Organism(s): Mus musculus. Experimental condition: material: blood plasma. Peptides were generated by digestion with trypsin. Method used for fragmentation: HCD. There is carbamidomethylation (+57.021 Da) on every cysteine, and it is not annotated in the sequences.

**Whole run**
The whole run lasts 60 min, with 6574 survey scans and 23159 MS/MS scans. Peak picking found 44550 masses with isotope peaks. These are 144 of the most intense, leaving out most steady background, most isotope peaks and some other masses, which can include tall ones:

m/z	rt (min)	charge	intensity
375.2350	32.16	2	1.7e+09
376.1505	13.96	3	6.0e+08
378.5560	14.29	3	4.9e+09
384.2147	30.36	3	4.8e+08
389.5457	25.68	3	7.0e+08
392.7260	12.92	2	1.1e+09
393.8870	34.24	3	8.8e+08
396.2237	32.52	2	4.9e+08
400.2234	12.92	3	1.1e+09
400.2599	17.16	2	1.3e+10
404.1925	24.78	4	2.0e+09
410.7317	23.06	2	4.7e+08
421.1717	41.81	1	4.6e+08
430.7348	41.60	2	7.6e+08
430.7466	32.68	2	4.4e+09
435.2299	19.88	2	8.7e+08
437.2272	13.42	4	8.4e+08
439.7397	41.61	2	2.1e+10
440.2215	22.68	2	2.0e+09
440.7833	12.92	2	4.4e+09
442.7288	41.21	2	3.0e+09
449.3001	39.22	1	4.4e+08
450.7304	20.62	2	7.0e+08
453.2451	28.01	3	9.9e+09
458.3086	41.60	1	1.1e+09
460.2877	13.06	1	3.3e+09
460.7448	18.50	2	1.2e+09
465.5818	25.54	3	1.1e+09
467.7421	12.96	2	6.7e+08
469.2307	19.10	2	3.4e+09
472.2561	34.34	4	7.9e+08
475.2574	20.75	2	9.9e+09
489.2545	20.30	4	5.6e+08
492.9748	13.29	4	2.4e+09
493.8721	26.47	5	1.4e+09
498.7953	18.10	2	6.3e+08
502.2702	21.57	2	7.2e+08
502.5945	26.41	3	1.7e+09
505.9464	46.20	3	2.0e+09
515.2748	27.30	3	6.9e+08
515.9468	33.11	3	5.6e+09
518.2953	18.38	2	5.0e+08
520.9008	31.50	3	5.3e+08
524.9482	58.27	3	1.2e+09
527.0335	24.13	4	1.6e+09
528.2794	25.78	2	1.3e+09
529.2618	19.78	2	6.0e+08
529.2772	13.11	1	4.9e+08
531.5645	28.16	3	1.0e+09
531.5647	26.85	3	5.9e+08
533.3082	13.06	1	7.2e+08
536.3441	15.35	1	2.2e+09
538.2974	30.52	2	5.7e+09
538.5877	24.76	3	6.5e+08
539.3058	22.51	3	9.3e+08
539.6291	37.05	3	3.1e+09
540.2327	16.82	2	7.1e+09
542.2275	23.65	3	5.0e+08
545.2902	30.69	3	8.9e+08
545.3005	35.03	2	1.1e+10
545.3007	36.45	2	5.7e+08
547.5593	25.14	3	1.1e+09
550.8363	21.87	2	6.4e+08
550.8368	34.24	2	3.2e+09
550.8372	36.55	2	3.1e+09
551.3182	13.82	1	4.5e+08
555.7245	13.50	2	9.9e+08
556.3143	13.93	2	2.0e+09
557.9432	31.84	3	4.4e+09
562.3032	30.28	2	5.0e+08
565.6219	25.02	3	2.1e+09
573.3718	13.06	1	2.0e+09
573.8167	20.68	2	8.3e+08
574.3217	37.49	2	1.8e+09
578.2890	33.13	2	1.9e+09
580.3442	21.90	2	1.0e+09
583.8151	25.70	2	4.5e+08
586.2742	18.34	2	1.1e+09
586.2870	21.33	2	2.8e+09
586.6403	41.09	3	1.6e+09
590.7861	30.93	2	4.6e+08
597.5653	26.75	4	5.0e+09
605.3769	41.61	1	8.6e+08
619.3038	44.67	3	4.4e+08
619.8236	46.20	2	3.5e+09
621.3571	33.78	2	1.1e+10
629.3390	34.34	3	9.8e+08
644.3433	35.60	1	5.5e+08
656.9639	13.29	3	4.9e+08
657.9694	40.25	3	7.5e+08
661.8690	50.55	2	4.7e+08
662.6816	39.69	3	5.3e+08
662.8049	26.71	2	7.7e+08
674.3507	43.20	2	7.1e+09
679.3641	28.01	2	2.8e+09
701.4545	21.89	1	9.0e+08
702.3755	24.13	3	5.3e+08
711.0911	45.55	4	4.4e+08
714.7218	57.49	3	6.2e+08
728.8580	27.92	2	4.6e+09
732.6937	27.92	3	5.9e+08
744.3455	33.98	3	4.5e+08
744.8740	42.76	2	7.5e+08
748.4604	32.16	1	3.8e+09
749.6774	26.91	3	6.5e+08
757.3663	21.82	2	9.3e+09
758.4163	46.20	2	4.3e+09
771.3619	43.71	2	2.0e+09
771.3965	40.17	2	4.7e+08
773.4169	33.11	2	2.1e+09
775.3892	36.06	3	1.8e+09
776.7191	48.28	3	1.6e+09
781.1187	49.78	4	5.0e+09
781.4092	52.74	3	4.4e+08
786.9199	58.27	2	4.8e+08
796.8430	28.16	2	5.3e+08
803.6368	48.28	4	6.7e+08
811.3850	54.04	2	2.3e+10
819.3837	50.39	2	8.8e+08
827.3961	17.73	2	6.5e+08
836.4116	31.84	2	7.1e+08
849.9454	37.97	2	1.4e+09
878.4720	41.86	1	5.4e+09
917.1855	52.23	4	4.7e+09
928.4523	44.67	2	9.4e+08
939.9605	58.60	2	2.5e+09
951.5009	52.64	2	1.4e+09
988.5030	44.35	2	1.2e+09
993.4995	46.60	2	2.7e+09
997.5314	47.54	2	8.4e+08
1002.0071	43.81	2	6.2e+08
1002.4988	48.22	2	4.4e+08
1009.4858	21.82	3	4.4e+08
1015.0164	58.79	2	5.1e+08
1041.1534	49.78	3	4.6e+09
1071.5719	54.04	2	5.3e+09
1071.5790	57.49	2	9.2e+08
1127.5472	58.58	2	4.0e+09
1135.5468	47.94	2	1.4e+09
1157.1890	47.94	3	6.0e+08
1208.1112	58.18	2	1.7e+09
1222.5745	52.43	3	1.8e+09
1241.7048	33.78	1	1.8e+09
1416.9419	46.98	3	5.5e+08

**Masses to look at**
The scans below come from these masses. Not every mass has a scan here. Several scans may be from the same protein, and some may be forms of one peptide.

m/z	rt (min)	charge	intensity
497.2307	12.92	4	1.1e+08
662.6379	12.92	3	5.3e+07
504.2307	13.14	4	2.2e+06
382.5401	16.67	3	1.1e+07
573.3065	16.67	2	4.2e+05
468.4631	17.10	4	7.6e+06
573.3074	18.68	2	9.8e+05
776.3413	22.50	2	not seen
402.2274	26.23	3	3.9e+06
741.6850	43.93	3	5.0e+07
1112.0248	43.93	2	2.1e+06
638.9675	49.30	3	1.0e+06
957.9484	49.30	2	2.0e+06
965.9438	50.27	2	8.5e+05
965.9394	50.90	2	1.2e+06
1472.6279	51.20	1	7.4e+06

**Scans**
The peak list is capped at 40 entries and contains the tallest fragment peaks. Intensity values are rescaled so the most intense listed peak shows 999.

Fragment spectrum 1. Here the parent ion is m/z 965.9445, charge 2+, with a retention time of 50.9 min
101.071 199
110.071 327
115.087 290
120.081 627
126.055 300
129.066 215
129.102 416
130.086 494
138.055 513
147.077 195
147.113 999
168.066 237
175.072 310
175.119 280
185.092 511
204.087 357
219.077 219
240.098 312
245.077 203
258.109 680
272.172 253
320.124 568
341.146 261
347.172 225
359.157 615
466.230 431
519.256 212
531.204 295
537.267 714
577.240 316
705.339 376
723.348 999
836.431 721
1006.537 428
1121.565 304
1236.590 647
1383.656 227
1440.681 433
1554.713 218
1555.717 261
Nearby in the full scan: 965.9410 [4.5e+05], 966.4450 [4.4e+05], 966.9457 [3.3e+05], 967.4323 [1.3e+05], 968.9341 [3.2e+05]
Peak labels: 147.113 (y1), 466.230 (y3), 537.267 (y4), 723.348 (y5), 836.431 (y6), 1006.537 (y8), 1121.565 (y9), 1236.590 (y10), 1383.656 (y11), 1440.681 (y12), 1554.713 (y13), 175.072 (b2), 129.102 (y1-H2O), 130.086 (y1-NH3), 347.172 (y2-H2O), 519.256 (y4-H2O), 705.339 (y5-H2O), 258.109 (b3-H2O), 359.157 (b4-H2O), 531.204 (b6-NH3), 147.077 (a2), 320.124 (internal TW[+31.9898]), 577.240 (internal WATW[+31.9898]), 120.081 (immonium F), 1555.717 (y13+i)
First choice: SSTTNGFDDGIIWATW[+31.9898]K (confidence 0.90)
Source protein: Fibrinogen gamma chain (Fgg, Q8VCM7)

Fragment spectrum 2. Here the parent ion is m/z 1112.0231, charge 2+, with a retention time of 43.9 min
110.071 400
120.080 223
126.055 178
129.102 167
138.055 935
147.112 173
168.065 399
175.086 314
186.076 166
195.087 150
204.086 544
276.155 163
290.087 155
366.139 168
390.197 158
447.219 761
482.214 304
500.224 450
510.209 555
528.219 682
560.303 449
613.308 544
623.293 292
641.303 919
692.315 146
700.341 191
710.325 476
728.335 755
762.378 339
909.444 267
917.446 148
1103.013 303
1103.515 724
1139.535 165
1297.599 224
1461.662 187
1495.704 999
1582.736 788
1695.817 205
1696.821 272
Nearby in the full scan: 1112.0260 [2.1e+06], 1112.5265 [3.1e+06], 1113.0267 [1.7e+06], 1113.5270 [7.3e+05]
Peak labels: 147.112 (y1), 276.155 (y2), 390.197 (y3), 447.219 (y4), 560.303 (y5), 762.378 (y6), 909.444 (y7), 1139.535 (y9), 1297.599 (y11), 1495.704 (y13), 1582.736 (y14), 1695.817 (y15), 528.219 (b5), 641.303 (b6), 728.335 (b7), 1461.662 (b14), 129.102 (y1-H2O), 510.209 (b5-H2O), 623.293 (b6-H2O), 710.325 (b7-H2O), 500.224 (a5), 613.308 (a6), 700.341 (a7), 1103.013 (parent-H2O^2), 1103.515 (parent-NH3^2), 195.087 (internal GH), 110.071 (immonium H), 120.080 (immonium F), 1696.821 (y15+i)
First choice: EGFGHLSPTGTTEFW[+15.9949]LGNEK (confidence 0.90)
Source protein: Fibrinogen gamma chain (Fgg, Q8VCM7)

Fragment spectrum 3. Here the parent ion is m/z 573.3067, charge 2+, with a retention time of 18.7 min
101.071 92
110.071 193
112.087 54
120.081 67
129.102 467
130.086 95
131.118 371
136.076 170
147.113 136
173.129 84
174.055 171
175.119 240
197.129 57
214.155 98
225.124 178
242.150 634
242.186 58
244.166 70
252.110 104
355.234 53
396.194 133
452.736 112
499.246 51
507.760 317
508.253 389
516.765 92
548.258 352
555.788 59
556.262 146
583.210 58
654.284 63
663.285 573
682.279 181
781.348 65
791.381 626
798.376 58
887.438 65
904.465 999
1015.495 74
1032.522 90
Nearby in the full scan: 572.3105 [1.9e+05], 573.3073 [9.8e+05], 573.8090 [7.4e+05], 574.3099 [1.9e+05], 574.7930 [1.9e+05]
Peak labels: 175.119 (y1), 548.258 (y4), 663.285 (y5), 791.381 (y6), 396.194 (y6^2), 904.465 (y7), 452.736 (y7^2), 1032.522 (y8), 516.765 (y8^2), 242.150 (b2), 355.234 (b3), 887.438 (y7-NH3), 1015.495 (y8-NH3), 507.760 (y8-H2O^2), 508.253 (y8-NH3^2), 225.124 (b2-NH3), 214.155 (a2), 242.186 (internal LK), 101.071 (immonium Q), 112.087 (immonium R-NH3)
First choice: IQLKDW[+15.9949]NGR (confidence 0.70)
Source protein: Fibrinogen gamma chain (Fgg, Q8VCM7), if the peptide is right

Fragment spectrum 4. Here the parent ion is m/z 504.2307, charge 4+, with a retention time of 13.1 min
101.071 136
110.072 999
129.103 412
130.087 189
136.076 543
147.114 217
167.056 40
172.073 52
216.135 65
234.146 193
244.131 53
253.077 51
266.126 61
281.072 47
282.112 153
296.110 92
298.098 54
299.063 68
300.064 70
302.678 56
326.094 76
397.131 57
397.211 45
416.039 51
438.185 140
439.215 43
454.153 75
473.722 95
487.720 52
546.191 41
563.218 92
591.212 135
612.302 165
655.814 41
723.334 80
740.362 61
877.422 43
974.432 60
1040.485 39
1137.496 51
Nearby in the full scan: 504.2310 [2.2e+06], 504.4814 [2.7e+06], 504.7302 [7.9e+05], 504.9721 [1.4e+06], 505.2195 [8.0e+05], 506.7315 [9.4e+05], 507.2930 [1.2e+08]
Peak labels: 147.114 (y1), 234.146 (y2), 397.211 (y3), 612.302 (y6), 740.362 (y7), 877.422 (y8), 439.215 (y8^2), 1040.485 (y9), 655.814 (y12^2), 326.094 (b2), 397.131 (b3), 454.153 (b4), 591.212 (b5), 296.110 (b5^2), 438.185 (b8^2), 974.432 (b9), 487.720 (b9^2), 1137.496 (b10), 129.103 (y1-H2O), 130.087 (y1-NH3), 216.135 (y2-H2O), 723.334 (y7-NH3), 298.098 (a2), 563.218 (a5), 172.073 (internal NG), 266.126 (internal HQ), 101.071 (immonium Q), 110.072 (immonium H), 136.076 (immonium Y)
First choice: [+27.9949]-CHAGHLNGVYHQGGTYSK (confidence 0.85)
Source protein: Fibrinogen gamma chain (Fgg, Q8VCM7)

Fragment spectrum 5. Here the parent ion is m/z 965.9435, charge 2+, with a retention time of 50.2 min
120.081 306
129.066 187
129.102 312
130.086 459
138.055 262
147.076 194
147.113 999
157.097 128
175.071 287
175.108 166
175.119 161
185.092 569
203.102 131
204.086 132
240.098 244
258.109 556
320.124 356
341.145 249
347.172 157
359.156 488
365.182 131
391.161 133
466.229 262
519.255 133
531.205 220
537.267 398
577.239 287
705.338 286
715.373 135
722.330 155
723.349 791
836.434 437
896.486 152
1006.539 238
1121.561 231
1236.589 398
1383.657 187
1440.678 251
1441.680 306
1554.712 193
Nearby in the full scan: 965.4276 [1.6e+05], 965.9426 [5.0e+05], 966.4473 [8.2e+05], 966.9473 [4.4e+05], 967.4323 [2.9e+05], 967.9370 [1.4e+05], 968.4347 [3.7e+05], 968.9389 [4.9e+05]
Same precursor as scan 1. Shared peaks include that scan's y5, y6, y8, y9, y10, y11, y12 and y13.
Peak labels: 147.113 (y1), 365.182 (y2), 466.229 (y3), 537.267 (y4), 723.349 (y5), 836.434 (y6), 1006.539 (y8), 1121.561 (y9), 1236.589 (y10), 1383.657 (y11), 1440.678 (y12), 1554.712 (y13), 175.071 (b2), 129.102 (y1-H2O), 130.086 (y1-NH3), 347.172 (y2-H2O), 519.255 (y4-H2O), 705.338 (y5-H2O), 258.109 (b3-H2O), 359.156 (b4-H2O), 531.205 (b6-NH3), 147.076 (a2), 175.108 (internal TT-CO), 185.092 (internal TT-H2O), 203.102 (internal TT), 320.124 (internal TW[+31.9898]), 391.161 (internal ATW[+31.9898]), 577.239 (internal WATW[+31.9898]), 120.081 (immonium F), 1441.680 (y12+i)
First choice: SSTTNGFDDGIIWATW[+31.9898]K (confidence 0.90)
Source protein: Fibrinogen gamma chain (Fgg, Q8VCM7)

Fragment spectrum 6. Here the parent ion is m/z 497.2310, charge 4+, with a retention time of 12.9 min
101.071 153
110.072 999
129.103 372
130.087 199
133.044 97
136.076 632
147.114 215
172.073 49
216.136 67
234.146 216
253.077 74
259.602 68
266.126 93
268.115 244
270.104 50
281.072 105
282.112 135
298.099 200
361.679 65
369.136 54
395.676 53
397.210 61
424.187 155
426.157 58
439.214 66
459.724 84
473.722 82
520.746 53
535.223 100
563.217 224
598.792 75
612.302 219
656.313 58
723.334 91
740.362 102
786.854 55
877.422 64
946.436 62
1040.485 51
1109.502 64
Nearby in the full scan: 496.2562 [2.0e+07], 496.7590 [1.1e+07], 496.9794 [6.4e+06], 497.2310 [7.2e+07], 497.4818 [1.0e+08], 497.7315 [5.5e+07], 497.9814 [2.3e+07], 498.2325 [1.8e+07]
Compared with scan 4, the neutral mass is about 28.00 Da lighter. The peaks in common include scan 4's y1, y2, y3, y6, y7, y8, y8^2 and y9. Shifted by that mass, divided by the ion's charge: that scan's b2 to 298.099, b3 to 369.136, b4 to 426.157, b5 to 563.217, b5^2 to 282.112.
Peak labels: 147.114 (y1), 234.146 (y2), 397.210 (y3), 612.302 (y6), 740.362 (y7), 877.422 (y8), 439.214 (y8^2), 1040.485 (y9), 520.746 (y9^2), 598.792 (y11^2), 298.099 (b2), 369.136 (b3), 426.157 (b4), 563.217 (b5), 282.112 (b5^2), 395.676 (b7^2), 424.187 (b8^2), 946.436 (b9), 473.722 (b9^2), 1109.502 (b10), 129.103 (y1-H2O), 130.087 (y1-NH3), 216.136 (y2-H2O), 723.334 (y7-NH3), 361.679 (y7-H2O^2), 133.044 (a1), 270.104 (a2), 535.223 (a5), 172.073 (internal NG), 266.126 (internal HQ), 101.071 (immonium Q), 110.072 (immonium H), 136.076 (immonium Y)
First choice: CHAGHLNGVYHQGGTYSK (confidence 0.99)
Source protein: Fibrinogen gamma chain (Fgg, Q8VCM7)

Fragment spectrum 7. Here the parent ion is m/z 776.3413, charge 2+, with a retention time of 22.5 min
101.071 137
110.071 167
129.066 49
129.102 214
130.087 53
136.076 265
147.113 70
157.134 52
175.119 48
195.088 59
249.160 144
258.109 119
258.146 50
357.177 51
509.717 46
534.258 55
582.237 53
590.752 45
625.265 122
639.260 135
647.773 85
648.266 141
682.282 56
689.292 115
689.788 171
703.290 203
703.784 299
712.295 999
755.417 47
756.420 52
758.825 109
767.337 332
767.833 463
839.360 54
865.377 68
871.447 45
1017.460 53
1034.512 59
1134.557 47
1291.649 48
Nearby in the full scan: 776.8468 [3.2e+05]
Peak labels: no ion series assigned
First choice: unknown

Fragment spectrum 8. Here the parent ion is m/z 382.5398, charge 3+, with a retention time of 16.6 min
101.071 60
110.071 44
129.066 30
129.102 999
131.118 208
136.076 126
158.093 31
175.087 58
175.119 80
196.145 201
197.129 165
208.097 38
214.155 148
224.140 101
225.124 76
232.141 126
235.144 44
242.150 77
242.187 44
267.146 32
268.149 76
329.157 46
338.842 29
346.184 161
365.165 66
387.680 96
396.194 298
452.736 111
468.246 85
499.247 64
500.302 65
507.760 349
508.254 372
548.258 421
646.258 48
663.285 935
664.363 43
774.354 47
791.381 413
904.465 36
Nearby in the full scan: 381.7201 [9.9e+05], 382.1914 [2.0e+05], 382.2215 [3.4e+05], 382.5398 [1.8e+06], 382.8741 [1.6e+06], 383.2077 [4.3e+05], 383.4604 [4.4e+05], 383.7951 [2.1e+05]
Peak labels: 175.119 (y1), 232.141 (y2), 346.184 (y3), 548.258 (y4), 663.285 (y5), 791.381 (y6), 396.194 (y6^2), 904.465 (y7), 452.736 (y7^2), 242.150 (b2), 158.093 (y1-NH3), 329.157 (y3-NH3), 646.258 (y5-NH3), 774.354 (y6-NH3), 387.680 (y6-NH3^2), 507.760 (y8-H2O^2), 508.254 (y8-NH3^2), 224.140 (b2-H2O), 225.124 (b2-NH3), 214.155 (a2), 242.187 (internal LK), 101.071 (immonium Q)
First choice: IQLKDW[+15.9949]NGR (confidence 0.90)
Source protein: Fibrinogen gamma chain (Fgg, Q8VCM7)

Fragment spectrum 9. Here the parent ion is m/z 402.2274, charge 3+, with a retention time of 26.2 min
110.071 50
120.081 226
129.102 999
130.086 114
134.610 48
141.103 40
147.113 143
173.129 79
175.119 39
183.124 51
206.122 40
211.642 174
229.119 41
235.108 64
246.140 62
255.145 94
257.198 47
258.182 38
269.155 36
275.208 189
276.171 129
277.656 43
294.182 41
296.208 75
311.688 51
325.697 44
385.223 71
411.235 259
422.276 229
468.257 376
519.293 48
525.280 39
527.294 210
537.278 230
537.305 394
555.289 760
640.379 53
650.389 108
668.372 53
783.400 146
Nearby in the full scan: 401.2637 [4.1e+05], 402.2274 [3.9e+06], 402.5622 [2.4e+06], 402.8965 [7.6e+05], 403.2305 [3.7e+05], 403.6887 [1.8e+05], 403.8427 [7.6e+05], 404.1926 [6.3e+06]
Peak labels: 147.113 (y1), 275.208 (y2), 422.276 (y3), 211.642 (y3^2), 537.305 (y4), 269.155 (y4^2), 650.389 (y5), 325.697 (y5^2), 183.124 (b1), 296.208 (b2), 411.235 (b3), 206.122 (b3^2), 468.257 (b4), 555.289 (b5), 668.372 (b6), 783.400 (b7), 129.102 (y1-H2O), 130.086 (y1-NH3), 257.198 (y2-H2O), 258.182 (y2-NH3), 519.293 (y4-H2O), 537.278 (b5-H2O), 527.294 (a5), 640.379 (a6), 229.119 (internal ID), 276.171 (internal FK), 120.081 (immonium F)
First choice: [+26.0157]-RIDGSLDFKK (confidence 0.90)
Source protein: Fibrinogen gamma chain (Fgg, Q8VCM7)

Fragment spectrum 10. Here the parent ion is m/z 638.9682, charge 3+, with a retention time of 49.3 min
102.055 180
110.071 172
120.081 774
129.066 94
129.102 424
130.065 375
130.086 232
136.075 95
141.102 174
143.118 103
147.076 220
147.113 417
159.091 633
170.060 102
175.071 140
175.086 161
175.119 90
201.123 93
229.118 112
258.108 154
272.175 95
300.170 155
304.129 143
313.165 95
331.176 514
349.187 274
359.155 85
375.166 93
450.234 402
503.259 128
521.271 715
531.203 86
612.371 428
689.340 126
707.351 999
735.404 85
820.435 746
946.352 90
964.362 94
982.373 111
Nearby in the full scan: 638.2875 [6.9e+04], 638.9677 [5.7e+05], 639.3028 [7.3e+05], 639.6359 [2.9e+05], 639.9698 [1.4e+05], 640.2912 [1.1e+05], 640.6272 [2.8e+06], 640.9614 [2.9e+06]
Relative to scan 5, this peptide measures about 15.99 Da lighter. Recurring here: that scan's b2 and y1. Moved by the same mass: that scan's y2 to 349.187, y3 to 450.234, y4 to 521.271, y5 to 707.351, y6 to 820.435.
Peak labels: 147.113 (y1), 349.187 (y2), 450.234 (y3), 521.271 (y4), 707.351 (y5), 820.435 (y6), 175.071 (b2), 982.373 (b10), 129.102 (y1-H2O), 130.086 (y1-NH3), 331.176 (y2-H2O), 503.259 (y4-H2O), 689.340 (y5-H2O), 258.108 (b3-H2O), 359.155 (b4-H2O), 531.203 (b6-NH3), 964.362 (b10-H2O), 147.076 (a2), 272.175 (internal IW-CO), 300.170 (internal IW), 304.129 (internal TW[+15.9949]), 375.166 (internal ATW[+15.9949]), 120.081 (immonium F), 159.091 (immonium W)
First choice: SSTTNGFDDGIIWATW[+15.9949]K (confidence 0.90)
Source protein: Fibrinogen gamma chain (Fgg, Q8VCM7)

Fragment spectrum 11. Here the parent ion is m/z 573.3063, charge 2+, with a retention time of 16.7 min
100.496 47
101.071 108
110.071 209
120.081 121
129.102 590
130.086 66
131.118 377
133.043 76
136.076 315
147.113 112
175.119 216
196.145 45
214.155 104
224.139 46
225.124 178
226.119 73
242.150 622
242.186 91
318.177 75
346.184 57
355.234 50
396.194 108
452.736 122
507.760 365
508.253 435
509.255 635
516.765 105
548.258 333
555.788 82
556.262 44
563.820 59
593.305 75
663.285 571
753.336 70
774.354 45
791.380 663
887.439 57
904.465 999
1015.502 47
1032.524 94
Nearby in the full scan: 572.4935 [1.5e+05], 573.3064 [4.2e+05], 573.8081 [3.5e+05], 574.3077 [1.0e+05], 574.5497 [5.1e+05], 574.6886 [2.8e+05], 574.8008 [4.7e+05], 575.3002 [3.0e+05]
The same neutral mass as scan 8, in a different charge state and at about the same time. Shared peaks include that scan's y1, y3, y4, y5, y6, y6^2, y7 and y7^2.
Peak labels: 175.119 (y1), 346.184 (y3), 548.258 (y4), 663.285 (y5), 791.380 (y6), 396.194 (y6^2), 904.465 (y7), 452.736 (y7^2), 1032.524 (y8), 516.765 (y8^2), 242.150 (b2), 355.234 (b3), 774.354 (y6-NH3), 887.439 (y7-NH3), 1015.502 (y8-NH3), 507.760 (y8-H2O^2), 508.253 (y8-NH3^2), 224.139 (b2-H2O), 225.124 (b2-NH3), 214.155 (a2), 242.186 (internal LK), 101.071 (immonium Q)
First choice: IQLKDW[+15.9949]NGR (confidence 0.90)
Source protein: Fibrinogen gamma chain (Fgg, Q8VCM7)

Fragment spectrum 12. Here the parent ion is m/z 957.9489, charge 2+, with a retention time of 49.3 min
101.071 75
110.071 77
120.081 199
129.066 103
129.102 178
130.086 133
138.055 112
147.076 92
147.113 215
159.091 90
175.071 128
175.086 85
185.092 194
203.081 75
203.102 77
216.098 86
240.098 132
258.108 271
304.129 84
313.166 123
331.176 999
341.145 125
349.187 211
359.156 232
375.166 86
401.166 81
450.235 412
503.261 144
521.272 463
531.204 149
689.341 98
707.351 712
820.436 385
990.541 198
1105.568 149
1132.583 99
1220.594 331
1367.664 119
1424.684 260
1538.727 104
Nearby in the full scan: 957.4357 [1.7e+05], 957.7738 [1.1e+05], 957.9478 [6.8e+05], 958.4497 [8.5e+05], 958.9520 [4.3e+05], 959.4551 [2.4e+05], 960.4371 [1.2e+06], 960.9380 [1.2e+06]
The same neutral mass as scan 10, at another charge and at about the same time. Shared peaks include scan 10's b2, y1, y2, y3, y4, y5 and y6.
Peak labels: 147.113 (y1), 349.187 (y2), 450.235 (y3), 521.272 (y4), 707.351 (y5), 820.436 (y6), 990.541 (y8), 1105.568 (y9), 1220.594 (y10), 1367.664 (y11), 1424.684 (y12), 1538.727 (y13), 175.071 (b2), 129.102 (y1-H2O), 130.086 (y1-NH3), 331.176 (y2-H2O), 503.261 (y4-H2O), 689.341 (y5-H2O), 258.108 (b3-H2O), 359.156 (b4-H2O), 531.204 (b6-NH3), 147.076 (a2), 185.092 (internal TT-H2O), 203.102 (internal TT), 216.098 (internal TN), 304.129 (internal TW[+15.9949]), 375.166 (internal ATW[+15.9949]), 401.166 (internal DDGI), 120.081 (immonium F), 159.091 (immonium W)
First choice: SSTTNGFDDGIIWATW[+15.9949]K (confidence 0.90)
Source protein: Fibrinogen gamma chain (Fgg, Q8VCM7)

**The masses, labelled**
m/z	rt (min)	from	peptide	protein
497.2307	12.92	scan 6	CHAGHLNGVYHQGGTYSK	Fgg
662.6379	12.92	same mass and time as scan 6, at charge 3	CHAGHLNGVYHQGGTYSK	Fgg
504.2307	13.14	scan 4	[+27.9949]-CHAGHLNGVYHQGGTYSK	Fgg
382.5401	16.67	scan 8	IQLKDW[+15.9949]NGR	Fgg
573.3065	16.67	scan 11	IQLKDW[+15.9949]NGR	Fgg
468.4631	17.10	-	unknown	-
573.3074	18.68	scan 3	IQLKDW[+15.9949]NGR (uncertain)	Fgg, if the peptide is right
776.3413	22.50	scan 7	unknown	-
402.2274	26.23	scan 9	[+26.0157]-RIDGSLDFKK	Fgg
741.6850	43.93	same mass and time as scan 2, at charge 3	EGFGHLSPTGTTEFW[+15.9949]LGNEK	Fgg
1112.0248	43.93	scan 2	EGFGHLSPTGTTEFW[+15.9949]LGNEK	Fgg
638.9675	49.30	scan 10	SSTTNGFDDGIIWATW[+15.9949]K	Fgg
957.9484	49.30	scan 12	SSTTNGFDDGIIWATW[+15.9949]K	Fgg
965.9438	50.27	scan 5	SSTTNGFDDGIIWATW[+31.9898]K	Fgg
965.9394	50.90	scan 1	SSTTNGFDDGIIWATW[+31.9898]K	Fgg
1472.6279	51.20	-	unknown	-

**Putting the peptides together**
- Scans 1, 2, 4, 5, 6, 8, 9, 10, 11 and 12: 5 peptides of Fibrinogen gamma chain (Fgg, Q8VCM7). These scans cover residues 222-231, 238-257, 273-281 and 364-398 of its 436 residues. Scan 3 may belong here too.